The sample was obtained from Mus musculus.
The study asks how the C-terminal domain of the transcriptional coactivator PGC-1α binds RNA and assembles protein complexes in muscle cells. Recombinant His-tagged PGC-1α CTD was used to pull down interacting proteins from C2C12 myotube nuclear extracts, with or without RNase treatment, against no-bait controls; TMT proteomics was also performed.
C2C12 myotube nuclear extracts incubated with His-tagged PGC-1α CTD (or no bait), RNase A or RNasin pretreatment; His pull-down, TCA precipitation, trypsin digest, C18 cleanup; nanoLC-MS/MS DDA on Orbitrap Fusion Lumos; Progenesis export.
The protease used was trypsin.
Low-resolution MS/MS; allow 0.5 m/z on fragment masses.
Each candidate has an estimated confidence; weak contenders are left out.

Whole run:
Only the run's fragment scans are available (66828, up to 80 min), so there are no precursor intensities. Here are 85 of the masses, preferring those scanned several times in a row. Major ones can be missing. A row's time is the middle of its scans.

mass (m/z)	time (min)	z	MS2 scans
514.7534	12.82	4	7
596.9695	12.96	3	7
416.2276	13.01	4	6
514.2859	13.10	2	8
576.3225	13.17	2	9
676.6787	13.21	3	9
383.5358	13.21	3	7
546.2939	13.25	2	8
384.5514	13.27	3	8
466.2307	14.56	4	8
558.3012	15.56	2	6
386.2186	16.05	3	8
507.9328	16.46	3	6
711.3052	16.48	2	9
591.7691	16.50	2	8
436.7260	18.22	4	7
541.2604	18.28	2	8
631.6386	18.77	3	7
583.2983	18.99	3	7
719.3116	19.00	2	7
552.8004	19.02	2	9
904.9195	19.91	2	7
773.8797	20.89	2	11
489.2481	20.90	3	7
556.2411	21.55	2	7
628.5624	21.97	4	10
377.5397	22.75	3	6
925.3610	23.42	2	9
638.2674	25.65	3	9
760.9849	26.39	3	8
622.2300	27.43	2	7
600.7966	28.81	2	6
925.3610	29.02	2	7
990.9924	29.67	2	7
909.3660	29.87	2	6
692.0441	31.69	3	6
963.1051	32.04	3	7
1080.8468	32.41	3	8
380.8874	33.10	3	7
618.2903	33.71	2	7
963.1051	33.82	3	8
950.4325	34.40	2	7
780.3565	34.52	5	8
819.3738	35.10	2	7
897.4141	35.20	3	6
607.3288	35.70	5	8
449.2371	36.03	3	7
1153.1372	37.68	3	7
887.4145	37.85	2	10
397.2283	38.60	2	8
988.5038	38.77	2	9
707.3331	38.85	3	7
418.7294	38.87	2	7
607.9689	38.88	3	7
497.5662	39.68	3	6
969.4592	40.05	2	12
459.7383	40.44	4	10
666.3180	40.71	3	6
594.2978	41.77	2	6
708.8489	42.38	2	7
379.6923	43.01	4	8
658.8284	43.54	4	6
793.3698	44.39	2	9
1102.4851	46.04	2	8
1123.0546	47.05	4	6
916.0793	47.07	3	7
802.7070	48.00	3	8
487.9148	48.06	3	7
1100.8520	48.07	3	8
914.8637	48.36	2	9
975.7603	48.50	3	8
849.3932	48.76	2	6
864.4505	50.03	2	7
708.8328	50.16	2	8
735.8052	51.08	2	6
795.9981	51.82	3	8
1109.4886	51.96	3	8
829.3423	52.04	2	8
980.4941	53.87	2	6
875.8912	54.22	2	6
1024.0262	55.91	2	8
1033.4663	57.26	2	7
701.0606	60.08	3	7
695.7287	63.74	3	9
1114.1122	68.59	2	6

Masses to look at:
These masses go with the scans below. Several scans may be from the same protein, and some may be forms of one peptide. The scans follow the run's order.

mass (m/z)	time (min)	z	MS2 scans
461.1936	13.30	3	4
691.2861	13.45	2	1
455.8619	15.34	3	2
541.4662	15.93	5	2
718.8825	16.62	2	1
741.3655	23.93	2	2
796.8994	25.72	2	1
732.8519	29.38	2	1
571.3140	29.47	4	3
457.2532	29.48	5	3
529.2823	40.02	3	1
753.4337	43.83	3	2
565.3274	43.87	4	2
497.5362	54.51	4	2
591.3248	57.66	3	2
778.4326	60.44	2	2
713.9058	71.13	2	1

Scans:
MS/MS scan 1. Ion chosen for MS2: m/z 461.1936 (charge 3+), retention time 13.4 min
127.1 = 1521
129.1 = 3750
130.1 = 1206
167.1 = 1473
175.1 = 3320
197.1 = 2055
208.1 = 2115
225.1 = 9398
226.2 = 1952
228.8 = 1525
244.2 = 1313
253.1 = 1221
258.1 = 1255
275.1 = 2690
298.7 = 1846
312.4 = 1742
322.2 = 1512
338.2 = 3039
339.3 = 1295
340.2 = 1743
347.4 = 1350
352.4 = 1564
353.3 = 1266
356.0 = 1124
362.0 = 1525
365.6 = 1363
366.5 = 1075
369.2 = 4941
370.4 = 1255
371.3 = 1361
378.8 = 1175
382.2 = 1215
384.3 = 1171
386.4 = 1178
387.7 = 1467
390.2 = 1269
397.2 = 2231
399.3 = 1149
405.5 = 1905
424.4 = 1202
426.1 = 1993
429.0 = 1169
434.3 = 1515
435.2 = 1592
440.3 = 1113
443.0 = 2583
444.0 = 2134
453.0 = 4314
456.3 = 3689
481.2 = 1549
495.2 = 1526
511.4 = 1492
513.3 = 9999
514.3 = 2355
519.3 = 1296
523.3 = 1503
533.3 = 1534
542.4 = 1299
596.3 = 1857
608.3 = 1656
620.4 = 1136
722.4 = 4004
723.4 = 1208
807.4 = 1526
What each peak is:
513.3	y5
225.1	b2
369.2	y3
722.4	b8
456.3	y4
175.1	y1
514.3	y5 isotope
397.2	b4
340.2	b3
608.3	b7
435.2	b9++
228.8	y4++
322.2	b3-H2O
523.3	a6
387.7	y7++
370.4	y3 isotope
723.4	b8 isotope
Call: SHDGPGGNM[Oxidation]GSGHR (near certain, 99%)
Source protein: Serine/threonine-protein phosphatase 1 regulatory subunit 10 (Ppp1r10, Q80W00)

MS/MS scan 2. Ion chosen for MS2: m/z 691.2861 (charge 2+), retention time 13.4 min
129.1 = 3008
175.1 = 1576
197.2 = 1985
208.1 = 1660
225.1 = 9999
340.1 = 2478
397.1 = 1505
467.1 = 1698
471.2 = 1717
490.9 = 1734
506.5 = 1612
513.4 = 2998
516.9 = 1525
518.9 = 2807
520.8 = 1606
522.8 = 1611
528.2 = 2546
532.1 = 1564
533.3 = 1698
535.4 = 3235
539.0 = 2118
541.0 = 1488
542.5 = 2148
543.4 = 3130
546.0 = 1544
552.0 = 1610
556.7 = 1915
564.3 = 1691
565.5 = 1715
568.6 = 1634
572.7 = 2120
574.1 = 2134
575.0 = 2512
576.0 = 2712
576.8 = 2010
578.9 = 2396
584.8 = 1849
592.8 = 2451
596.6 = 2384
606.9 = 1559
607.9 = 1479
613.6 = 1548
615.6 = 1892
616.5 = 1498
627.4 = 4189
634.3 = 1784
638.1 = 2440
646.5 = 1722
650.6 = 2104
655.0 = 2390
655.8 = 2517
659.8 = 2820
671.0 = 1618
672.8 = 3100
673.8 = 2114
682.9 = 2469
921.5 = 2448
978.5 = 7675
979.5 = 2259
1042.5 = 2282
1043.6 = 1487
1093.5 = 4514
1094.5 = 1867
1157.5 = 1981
The same neutral mass as scan 1, in a different charge state and at about the same time. Recurring here: scan 1's b2, b3, b4, y1 and y5.
What each peak is:
225.1	b2
513.4	y5
340.1	b3
1042.5	y11
197.2	a2
1157.5	y12
533.3	b6-H2O
175.1	y1
397.1	b4
1043.6	y11 isotope
Call: SHDGPGGNM[Oxidation]GSGHR (near certain, 99%)
Source protein: Serine/threonine-protein phosphatase 1 regulatory subunit 10 (Ppp1r10, Q80W00)

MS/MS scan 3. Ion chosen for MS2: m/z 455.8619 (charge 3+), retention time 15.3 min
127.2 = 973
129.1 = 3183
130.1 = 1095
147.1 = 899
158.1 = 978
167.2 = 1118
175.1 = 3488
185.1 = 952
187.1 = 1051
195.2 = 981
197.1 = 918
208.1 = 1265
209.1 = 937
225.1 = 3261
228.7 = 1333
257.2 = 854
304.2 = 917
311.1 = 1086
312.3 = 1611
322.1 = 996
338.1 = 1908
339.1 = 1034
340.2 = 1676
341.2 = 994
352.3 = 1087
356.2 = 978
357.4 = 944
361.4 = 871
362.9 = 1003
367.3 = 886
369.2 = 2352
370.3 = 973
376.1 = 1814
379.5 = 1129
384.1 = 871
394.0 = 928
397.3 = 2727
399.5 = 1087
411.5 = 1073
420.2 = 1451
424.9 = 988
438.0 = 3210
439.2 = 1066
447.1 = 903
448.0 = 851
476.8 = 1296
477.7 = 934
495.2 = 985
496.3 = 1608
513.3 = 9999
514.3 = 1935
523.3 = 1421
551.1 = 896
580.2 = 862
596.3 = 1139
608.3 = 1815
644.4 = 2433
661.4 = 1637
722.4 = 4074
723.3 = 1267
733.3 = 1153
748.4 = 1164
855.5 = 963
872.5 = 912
Compared with scan 2, the neutral mass is about 15.99 Da lighter. Shared peaks include that scan's b2, b3, b4, y1 and y5.
What each peak is:
513.3	y5
722.4	b8
175.1	y1
225.1	b2
397.3	b4
644.4	y6
369.2	y3 or a4
514.3	y5 isotope
608.3	b7
340.2	b3
496.3	y5-NH3
523.3	a6
723.3	b8 isotope
596.3	b13++
352.3	y3-NH3
872.5	y9
Call: SHDGPGGNMGSGHR (near certain, 99%)
Source protein: Serine/threonine-protein phosphatase 1 regulatory subunit 10 (Ppp1r10, Q80W00)

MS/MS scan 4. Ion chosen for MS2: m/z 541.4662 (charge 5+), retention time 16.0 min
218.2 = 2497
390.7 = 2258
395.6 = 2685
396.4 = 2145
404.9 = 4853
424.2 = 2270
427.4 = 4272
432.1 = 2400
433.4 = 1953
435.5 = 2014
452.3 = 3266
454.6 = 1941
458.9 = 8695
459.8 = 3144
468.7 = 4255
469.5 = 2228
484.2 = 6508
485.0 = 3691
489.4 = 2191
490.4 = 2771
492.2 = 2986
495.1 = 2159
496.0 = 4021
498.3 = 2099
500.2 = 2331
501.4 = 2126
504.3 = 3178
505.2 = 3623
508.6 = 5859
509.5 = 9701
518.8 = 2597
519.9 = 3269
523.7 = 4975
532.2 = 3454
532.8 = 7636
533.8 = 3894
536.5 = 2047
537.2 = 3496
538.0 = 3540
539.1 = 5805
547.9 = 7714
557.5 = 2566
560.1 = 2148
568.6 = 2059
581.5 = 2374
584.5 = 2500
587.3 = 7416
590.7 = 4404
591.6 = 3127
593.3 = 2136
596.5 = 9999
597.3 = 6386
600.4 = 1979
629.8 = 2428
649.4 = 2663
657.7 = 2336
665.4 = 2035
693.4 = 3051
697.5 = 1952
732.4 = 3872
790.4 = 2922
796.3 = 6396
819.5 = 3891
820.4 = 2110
What each peak is: none
Call: unassigned

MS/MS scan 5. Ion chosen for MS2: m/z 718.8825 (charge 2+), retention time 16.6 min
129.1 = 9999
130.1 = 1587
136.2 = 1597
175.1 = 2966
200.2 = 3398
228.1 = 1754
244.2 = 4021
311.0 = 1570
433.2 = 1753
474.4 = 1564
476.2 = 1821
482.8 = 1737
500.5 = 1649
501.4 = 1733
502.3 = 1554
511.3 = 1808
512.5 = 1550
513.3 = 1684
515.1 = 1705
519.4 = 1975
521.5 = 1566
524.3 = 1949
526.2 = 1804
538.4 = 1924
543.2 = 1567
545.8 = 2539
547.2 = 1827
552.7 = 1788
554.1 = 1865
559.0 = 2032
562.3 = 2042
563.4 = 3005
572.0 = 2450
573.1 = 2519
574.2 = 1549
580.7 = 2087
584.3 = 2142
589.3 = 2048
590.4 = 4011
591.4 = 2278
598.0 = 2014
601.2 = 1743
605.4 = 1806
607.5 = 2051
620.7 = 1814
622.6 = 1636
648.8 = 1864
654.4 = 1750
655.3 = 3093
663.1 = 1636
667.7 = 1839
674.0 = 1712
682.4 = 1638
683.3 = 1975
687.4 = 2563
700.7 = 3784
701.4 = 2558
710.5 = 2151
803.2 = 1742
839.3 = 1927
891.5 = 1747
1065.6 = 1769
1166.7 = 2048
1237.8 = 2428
What each peak is:
129.1	y1-H2O
244.2	y2
200.2	b2
701.4	b8-NH3 or y7-H2O
1237.8	y13
1166.7	y12
1065.6	y11
891.5	y9
Call: AKATSSATTTATTPK (near certain, 99%)
Source protein: Uncharacterized protein C19orf47 homolog (2310022A10Rik, G5E8E3)

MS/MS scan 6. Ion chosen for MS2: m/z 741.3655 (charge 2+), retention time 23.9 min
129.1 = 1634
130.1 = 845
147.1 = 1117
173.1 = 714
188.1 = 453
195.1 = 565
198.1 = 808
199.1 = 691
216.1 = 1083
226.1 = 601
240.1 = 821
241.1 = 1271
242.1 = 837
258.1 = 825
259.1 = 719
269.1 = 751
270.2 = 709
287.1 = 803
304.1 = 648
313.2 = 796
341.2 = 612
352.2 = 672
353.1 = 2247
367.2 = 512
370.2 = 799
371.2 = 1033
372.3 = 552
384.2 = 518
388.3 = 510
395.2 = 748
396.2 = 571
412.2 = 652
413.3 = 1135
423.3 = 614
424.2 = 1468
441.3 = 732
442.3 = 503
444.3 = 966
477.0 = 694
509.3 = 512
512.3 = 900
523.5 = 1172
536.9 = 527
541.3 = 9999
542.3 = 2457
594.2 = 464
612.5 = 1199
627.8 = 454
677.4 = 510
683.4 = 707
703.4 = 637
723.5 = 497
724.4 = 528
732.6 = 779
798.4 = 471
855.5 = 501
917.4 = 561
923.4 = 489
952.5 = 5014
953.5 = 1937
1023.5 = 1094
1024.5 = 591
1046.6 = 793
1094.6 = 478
What each peak is:
541.3	y5
952.5	y10
542.3	y5 isotope
953.5	y10 isotope
129.1	y1-H2O
612.5	y6
147.1	y1
1023.5	y11
216.1	b2
371.2	b4-NH3
444.3	y4
512.3	b6-H2O or y11++
258.1	y2-H2O
198.1	b2-H2O
287.1	b3
370.2	b4-H2O
269.1	b3-H2O
441.3	b5-H2O
683.4	y7
1024.5	y11 isotope
388.3	b4
677.4	y15++
855.5	y9
923.4	b11-H2O
1094.6	y12
798.4	y8
188.1	a2
Call: QSATAAPGDAAPPAEK (near certain, 99%)
Source protein: Serine/threonine-protein phosphatase 1 regulatory subunit 10 (Ppp1r10, Q80W00)

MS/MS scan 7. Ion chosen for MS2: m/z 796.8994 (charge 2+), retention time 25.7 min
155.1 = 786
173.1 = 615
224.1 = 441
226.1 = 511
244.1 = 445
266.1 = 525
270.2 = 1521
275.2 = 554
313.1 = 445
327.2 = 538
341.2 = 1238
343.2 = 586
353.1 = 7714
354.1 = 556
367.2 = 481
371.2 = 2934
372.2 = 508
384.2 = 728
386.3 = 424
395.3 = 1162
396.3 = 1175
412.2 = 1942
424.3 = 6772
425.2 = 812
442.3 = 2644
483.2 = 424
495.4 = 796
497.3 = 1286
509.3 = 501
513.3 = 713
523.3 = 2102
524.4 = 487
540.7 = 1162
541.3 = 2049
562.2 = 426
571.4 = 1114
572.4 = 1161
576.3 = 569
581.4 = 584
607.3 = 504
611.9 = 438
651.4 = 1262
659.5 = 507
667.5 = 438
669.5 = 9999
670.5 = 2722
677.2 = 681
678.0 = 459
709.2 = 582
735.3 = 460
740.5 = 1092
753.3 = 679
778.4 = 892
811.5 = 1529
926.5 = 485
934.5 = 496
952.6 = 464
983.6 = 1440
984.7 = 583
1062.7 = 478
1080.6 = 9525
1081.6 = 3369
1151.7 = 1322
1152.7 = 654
What each peak is:
669.5	y6
1080.6	y11
353.1	b4-H2O
424.3	b5-H2O
1081.6	y11 isotope
371.2	b4
670.5	y6 isotope
442.3	b5
811.5	y8
270.2	b3
983.6	y10
1151.7	y12
651.4	y6-H2O
540.7	y11++
572.4	y5
740.5	y7
513.3	b6
1152.7	y12 isotope
343.2	a4
984.7	y10 isotope
576.3	y12++
275.2	y2
372.2	b4 isotope
926.5	y9
611.9	y13++
667.5	b8
386.3	y3-H2O
Call: [Gln->pyro-Glu]-QSATAAPGDAAPPAEKK (near certain, 99%)
Source protein: Serine/threonine-protein phosphatase 1 regulatory subunit 10 (Ppp1r10, Q80W00)

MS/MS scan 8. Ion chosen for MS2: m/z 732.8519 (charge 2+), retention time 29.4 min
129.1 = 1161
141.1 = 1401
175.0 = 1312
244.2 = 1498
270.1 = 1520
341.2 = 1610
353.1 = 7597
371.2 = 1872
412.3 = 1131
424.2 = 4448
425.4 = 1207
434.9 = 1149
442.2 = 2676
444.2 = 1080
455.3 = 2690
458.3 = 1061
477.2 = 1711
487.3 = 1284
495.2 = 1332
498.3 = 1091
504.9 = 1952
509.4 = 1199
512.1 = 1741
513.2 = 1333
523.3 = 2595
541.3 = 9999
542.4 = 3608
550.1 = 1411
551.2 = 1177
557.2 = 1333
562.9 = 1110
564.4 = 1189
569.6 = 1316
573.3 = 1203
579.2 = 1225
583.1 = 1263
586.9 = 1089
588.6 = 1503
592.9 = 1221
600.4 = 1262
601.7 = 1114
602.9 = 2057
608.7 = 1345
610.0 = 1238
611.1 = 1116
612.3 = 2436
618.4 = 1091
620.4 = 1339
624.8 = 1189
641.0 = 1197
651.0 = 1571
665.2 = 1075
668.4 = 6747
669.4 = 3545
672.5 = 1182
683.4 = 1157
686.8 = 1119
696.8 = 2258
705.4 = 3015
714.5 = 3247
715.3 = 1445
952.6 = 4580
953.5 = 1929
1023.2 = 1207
Relative to scan 6, this peptide measures about 17.03 Da lighter. Shared peaks include that scan's y4, y5, y6, y7 and y10. Moved by the same mass: scan 6's b3 to 270.1, b4 to 371.2.
What each peak is:
541.3	y5
353.1	b4-H2O
668.4	y15-H2O++
952.6	y10
424.2	b5-H2O
542.4	y5 isotope
442.2	b5
523.3	y5-H2O
612.3	y6
953.5	y10 isotope
371.2	b4
270.1	b3
495.2	b6-H2O
129.1	y1-H2O
683.4	y7
444.2	y4
Call: [Gln->pyro-Glu]-QSATAAPGDAAPPAEK (near certain, 99%)
Source protein: Serine/threonine-protein phosphatase 1 regulatory subunit 10 (Ppp1r10, Q80W00)

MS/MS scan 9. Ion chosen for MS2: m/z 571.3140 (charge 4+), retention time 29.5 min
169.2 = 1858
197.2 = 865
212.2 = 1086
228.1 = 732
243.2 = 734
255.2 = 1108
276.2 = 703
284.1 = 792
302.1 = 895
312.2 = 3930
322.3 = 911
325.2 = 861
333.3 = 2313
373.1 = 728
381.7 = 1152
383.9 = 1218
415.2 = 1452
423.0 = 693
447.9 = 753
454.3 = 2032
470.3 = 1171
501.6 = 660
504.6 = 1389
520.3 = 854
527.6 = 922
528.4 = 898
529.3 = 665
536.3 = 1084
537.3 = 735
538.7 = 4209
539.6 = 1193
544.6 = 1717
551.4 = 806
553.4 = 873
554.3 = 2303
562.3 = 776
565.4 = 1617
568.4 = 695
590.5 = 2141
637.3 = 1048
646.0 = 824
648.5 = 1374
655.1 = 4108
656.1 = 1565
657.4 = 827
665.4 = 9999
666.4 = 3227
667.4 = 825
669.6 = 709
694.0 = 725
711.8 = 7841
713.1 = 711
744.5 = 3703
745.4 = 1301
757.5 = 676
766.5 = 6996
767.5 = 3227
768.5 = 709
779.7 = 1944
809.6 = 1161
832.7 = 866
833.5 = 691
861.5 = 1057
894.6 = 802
What each peak is:
665.4	b6
711.8	y13++
766.5	y7
538.7	b15+++
655.1	y12++
744.5	b7-H2O
666.4	b6 isotope
767.5	y7 isotope
333.3	y3 or b6++
590.5	y11++
454.3	b4
504.6	y9++
383.9	y7++
470.3	y4
809.6	y15++
381.7	b7++
861.5	b8
325.2	b3
646.0	y12-H2O++
551.4	b5
894.6	y8
447.9	y8++
228.1	b2
276.2	y2
Call: ARPEPNPVIEGDLKPAKHGTR (near certain, 99%)
Source protein: NADH dehydrogenase [ubiquinone] 1 alpha subcomplex subunit 8 (Ndufa8, Q9DCJ5)

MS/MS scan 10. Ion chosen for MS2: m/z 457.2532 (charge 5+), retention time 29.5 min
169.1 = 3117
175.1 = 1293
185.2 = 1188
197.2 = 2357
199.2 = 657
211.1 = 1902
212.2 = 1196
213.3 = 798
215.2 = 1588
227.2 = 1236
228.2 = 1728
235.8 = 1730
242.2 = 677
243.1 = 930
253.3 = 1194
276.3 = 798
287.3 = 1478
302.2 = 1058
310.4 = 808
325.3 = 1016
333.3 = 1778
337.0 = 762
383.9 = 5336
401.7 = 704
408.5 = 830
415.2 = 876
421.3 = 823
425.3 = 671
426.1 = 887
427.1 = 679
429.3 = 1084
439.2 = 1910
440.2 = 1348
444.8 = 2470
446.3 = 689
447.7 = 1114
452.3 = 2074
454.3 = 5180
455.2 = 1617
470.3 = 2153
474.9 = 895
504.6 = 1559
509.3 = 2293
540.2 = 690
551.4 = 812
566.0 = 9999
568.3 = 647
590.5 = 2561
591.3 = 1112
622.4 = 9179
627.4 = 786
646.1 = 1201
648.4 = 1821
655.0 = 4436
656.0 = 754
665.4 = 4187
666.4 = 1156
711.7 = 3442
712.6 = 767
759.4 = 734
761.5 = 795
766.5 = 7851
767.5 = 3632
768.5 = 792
Same neutral mass as scan 9, in a different charge state and at about the same time. The peaks in common include scan 9's b5, b6, y4, y7, y7++, y11++, y12++ and y13++.
What each peak is:
766.5	y7
383.9	y7++
454.3	b4
655.0	y12++
665.4	b6
767.5	y7 isotope
711.7	y13++
590.5	y11++
470.3	y4
452.3	y4-H2O
211.1	b2-NH3
648.4	b6-NH3
333.3	y3 or b6++
235.8	y4++
228.2	b2
455.2	b4 isotope
175.1	y1
666.4	b6 isotope
325.3	b3
551.4	b5
Call: ARPEPNPVIEGDLKPAKHGTR (near certain, 99%)
Source protein: NADH dehydrogenase [ubiquinone] 1 alpha subcomplex subunit 8 (Ndufa8, Q9DCJ5)

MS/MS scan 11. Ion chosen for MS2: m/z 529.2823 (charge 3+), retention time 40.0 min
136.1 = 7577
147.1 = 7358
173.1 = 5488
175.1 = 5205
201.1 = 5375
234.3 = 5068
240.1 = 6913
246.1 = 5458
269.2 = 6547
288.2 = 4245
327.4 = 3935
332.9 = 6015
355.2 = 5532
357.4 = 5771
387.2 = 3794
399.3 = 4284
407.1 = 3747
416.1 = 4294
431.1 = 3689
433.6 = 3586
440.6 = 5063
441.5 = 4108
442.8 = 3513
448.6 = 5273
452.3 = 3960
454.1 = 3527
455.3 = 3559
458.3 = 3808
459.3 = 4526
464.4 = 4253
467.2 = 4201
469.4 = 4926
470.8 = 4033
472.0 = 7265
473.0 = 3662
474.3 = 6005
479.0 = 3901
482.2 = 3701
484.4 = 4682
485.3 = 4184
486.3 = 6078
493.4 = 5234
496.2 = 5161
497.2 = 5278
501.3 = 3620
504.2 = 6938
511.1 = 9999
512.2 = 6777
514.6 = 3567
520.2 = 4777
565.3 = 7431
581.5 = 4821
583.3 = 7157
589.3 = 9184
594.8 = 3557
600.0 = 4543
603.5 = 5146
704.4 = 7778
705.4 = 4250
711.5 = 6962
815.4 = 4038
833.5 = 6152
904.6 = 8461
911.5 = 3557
What each peak is:
904.6	y8
704.4	y6
147.1	y1
583.3	b5
504.2	y4
833.5	y7
246.1	y2
603.5	y5
705.4	y6 isotope
387.2	b3
Call: EKEPVVAETVEEVK (near certain, 99%)
Source protein: Large ribosomal subunit protein mL50 (Mrpl50, Q8VDT9)

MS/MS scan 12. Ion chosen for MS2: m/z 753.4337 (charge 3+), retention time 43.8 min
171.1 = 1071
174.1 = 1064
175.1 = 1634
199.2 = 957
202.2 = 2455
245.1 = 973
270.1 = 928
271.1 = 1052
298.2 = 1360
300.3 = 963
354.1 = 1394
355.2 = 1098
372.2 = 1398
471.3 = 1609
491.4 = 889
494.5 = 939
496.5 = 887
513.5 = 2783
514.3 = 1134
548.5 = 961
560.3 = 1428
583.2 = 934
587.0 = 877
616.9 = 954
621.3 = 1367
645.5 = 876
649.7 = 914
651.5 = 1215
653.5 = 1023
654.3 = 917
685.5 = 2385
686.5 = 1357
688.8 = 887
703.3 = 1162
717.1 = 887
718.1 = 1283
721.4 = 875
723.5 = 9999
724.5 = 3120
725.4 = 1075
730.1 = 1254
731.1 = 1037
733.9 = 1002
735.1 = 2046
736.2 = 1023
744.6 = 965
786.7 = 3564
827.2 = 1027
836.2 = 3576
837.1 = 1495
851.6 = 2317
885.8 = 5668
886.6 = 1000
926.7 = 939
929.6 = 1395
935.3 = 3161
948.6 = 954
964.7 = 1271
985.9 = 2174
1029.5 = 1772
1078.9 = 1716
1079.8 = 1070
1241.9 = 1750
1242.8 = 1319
What each peak is:
723.5	y6
885.8	y15++
836.2	y14++
786.7	y13++
935.3	y16++
724.5	y6 isotope
513.5	y4
202.2	b2
685.5	y11++
851.6	y7
985.9	y17++
1029.5	y18++
1241.9	y10
1078.9	y9
175.1	y1
471.3	b5-H2O
560.3	a6
372.2	b4-H2O
1242.8	y10 isotope
964.7	y8
514.3	y4 isotope
1079.8	y9 isotope
174.1	a2
Call: NSSTVVVSDKYNLKPIPLKR (near certain, 99%)
Source protein: Serine/threonine-protein phosphatase 1 regulatory subunit 10 (Ppp1r10, Q80W00)

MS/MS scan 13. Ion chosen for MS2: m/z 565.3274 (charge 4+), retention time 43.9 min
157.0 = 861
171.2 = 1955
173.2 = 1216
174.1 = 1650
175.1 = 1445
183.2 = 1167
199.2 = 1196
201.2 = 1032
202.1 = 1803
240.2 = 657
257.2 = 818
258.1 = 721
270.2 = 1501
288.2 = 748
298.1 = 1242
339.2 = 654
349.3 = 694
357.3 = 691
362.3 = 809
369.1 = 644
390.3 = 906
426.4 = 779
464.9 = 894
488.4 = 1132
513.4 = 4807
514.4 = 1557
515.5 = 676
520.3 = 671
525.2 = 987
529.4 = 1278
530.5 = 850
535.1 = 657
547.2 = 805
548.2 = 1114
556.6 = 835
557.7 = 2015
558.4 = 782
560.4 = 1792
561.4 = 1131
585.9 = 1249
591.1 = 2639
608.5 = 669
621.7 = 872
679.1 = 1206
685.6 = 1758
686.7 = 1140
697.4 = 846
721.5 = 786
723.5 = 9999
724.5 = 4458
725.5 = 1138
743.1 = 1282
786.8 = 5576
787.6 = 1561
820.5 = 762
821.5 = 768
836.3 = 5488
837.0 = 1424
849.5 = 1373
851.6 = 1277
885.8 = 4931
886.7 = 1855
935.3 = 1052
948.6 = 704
The same neutral mass as scan 12, in a different charge state and at about the same time. The peaks in common include that scan's y4, y6, y7, y11++, y13++, y14++, y15++ and y16++.
What each peak is:
723.5	y6
786.8	y13++
836.3	y14++
885.8	y15++
513.4	y4
724.5	y6 isotope
591.1	b11++ or y15+++
202.1	b2
685.6	y11++
174.1	a2
514.4	y4 isotope
743.1	y12++
851.6	y7
935.3	y16++
390.3	b4
621.7	y10++
257.2	y4++
426.4	y7++
608.5	y5-H2O
Call: NSSTVVVSDKYNLKPIPLKR (near certain, 99%)
Source protein: Serine/threonine-protein phosphatase 1 regulatory subunit 10 (Ppp1r10, Q80W00)

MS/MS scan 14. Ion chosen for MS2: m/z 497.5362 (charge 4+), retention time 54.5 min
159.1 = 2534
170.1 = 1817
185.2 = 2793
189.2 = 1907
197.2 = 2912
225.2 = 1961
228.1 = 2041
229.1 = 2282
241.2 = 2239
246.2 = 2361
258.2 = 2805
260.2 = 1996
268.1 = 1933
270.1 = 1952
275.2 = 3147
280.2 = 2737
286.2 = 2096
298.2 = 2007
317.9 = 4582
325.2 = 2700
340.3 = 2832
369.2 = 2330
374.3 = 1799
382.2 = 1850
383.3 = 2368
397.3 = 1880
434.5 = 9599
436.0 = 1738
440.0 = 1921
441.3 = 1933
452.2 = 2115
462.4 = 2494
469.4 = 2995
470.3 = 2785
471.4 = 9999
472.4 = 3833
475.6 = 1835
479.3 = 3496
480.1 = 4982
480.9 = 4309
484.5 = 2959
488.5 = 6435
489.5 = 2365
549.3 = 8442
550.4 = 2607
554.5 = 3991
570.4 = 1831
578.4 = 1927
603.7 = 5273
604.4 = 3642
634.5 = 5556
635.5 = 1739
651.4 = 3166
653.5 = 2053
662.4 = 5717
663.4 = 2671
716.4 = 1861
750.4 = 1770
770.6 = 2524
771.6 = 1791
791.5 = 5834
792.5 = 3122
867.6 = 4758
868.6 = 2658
What each peak is:
471.4	y4
434.5	y8++
549.3	b5
791.5	b7
662.4	b6
867.6	y8
472.4	y4 isotope
275.2	y2
792.5	b7 isotope
868.6	y8 isotope
550.4	b5 isotope
770.6	y7
570.4	y5
374.3	y3
Call: FRSTGLELDTPSLVPVKK (near certain, 99%)
Source protein: Serine/threonine-protein phosphatase 1 regulatory subunit 10 (Ppp1r10, Q80W00)

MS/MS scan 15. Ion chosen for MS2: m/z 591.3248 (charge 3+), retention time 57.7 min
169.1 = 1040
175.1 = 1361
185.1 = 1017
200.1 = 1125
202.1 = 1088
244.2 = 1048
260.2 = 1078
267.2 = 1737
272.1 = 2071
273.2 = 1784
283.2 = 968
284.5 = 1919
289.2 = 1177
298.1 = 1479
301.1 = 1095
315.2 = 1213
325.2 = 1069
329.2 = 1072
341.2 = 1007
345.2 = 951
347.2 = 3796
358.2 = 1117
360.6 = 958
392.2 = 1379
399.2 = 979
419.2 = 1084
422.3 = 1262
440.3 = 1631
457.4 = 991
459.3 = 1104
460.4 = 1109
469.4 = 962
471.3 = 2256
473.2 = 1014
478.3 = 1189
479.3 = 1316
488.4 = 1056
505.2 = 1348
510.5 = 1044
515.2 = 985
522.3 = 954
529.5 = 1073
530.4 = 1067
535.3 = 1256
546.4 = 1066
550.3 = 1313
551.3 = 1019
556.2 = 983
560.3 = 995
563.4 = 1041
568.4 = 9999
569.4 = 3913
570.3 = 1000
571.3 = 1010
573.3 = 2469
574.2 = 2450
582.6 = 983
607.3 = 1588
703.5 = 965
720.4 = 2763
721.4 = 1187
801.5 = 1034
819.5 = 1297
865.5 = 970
What each peak is:
568.4	y5
569.4	y5 isotope
720.4	b6
471.3	y4
607.3	b5
550.3	y5-H2O
819.5	b7
478.3	b4
721.4	b6 isotope
260.2	y2
546.4	b10++
801.5	b7-H2O
345.2	b3-H2O
Call: SKFDELVASNLPPNLK (near certain, 99%)
Source protein: Large ribosomal subunit protein mL50 (Mrpl50, Q8VDT9)

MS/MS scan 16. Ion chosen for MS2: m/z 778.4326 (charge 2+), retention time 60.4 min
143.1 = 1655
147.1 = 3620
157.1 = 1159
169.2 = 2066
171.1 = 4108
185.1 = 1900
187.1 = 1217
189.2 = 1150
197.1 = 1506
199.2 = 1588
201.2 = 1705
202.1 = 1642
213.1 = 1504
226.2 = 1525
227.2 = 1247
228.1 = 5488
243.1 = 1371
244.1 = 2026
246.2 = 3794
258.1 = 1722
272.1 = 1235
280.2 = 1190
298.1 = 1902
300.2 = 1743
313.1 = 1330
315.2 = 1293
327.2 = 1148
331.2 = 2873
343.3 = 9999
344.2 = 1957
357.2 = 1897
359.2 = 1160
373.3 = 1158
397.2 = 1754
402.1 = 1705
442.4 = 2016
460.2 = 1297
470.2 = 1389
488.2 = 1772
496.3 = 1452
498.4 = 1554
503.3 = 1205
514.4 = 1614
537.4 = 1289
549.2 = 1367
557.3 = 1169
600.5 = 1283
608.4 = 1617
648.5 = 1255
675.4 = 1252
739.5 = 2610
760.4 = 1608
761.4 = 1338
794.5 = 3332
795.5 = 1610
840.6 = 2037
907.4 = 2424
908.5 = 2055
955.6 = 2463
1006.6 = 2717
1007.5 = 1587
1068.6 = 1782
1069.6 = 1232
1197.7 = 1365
What each peak is:
343.3	y3
228.1	b3-H2O or y2-H2O
171.1	b2-H2O
246.2	y2
147.1	y1
331.2	a4
739.5	y7
955.6	y9
840.6	y8
442.4	y4
1068.6	y10
488.2	b5
470.2	b5-H2O
1197.7	y11
460.2	a5
537.4	y5-H2O
1069.6	y10 isotope
359.2	b4
189.2	b2
Call: STGLELDTPSLVPVK (likely, 65%); or STGLELDTPSLVVPK (long shot, 35%)
Source protein: Serine/threonine-protein phosphatase 1 regulatory subunit 10 (Ppp1r10, Q80W00), if the peptide is right

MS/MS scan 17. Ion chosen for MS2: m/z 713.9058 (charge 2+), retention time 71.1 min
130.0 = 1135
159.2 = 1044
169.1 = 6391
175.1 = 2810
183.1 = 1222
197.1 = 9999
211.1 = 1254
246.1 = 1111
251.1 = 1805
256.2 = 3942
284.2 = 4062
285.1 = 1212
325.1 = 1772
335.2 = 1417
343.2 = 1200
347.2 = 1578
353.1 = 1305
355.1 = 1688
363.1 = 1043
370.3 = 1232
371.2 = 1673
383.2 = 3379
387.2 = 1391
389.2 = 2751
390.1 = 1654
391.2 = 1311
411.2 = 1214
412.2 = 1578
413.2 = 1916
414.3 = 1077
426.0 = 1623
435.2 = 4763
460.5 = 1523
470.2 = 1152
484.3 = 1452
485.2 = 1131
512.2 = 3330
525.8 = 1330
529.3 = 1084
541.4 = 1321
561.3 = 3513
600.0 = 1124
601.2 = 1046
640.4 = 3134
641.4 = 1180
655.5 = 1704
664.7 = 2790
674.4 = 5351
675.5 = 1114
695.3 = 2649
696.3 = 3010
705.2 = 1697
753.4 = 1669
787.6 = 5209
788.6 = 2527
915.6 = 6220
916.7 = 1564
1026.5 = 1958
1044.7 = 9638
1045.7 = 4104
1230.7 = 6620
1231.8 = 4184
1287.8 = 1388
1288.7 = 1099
What each peak is:
1044.7	b8
915.6	b7
1045.7	b8 isotope
256.2	b2
383.2	y3
512.2	y4
175.1	y1
1026.5	b8-H2O
412.2	b3
916.7	b7 isotope
246.1	y2
Call: RVRNLLYEHAR (near certain, 99%)
Source protein: Serine--tRNA ligase, mitochondrial (Sars2, Q9JJL8)

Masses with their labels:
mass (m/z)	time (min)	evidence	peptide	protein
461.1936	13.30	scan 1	SHDGPGGNM[Oxidation]GSGHR	Ppp1r10
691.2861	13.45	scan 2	SHDGPGGNM[Oxidation]GSGHR	Ppp1r10
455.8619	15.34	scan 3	SHDGPGGNMGSGHR	Ppp1r10
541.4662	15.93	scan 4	no label	-
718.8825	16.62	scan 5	AKATSSATTTATTPK	Uncharacterized protein C19orf47 homolog (G5E8E3)
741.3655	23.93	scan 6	QSATAAPGDAAPPAEK	Ppp1r10
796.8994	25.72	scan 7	[Gln->pyro-Glu]-QSATAAPGDAAPPAEKK	Ppp1r10
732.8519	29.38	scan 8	[Gln->pyro-Glu]-QSATAAPGDAAPPAEK	Ppp1r10
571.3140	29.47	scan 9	ARPEPNPVIEGDLKPAKHGTR	Ndufa8
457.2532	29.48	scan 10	ARPEPNPVIEGDLKPAKHGTR	Ndufa8
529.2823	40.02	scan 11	EKEPVVAETVEEVK	Mrpl50
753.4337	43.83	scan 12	NSSTVVVSDKYNLKPIPLKR	Ppp1r10
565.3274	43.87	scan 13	NSSTVVVSDKYNLKPIPLKR	Ppp1r10
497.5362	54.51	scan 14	FRSTGLELDTPSLVPVKK	Ppp1r10
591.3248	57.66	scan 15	SKFDELVASNLPPNLK	Mrpl50
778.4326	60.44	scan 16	STGLELDTPSLVPVK (uncertain)	Ppp1r10, if the peptide is right
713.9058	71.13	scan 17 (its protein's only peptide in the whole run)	RVRNLLYEHAR	Sars2 (rests on one peptide)

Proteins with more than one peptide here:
- Scans 1, 2, 3, 6, 7, 8, 12, 13 and 14: 5 peptides of Serine/threonine-protein phosphatase 1 regulatory subunit 10 (Ppp1r10, Q80W00). These scans cover residues 208-262 and 767-780 of its 888 residues. Scan 16 may belong here too.
- Scans 11 and 15: 2 peptides of Large ribosomal subunit protein mL50 (Mrpl50, Q8VDT9). These scans cover residues 33-46 and 139-154 of its 159 residues.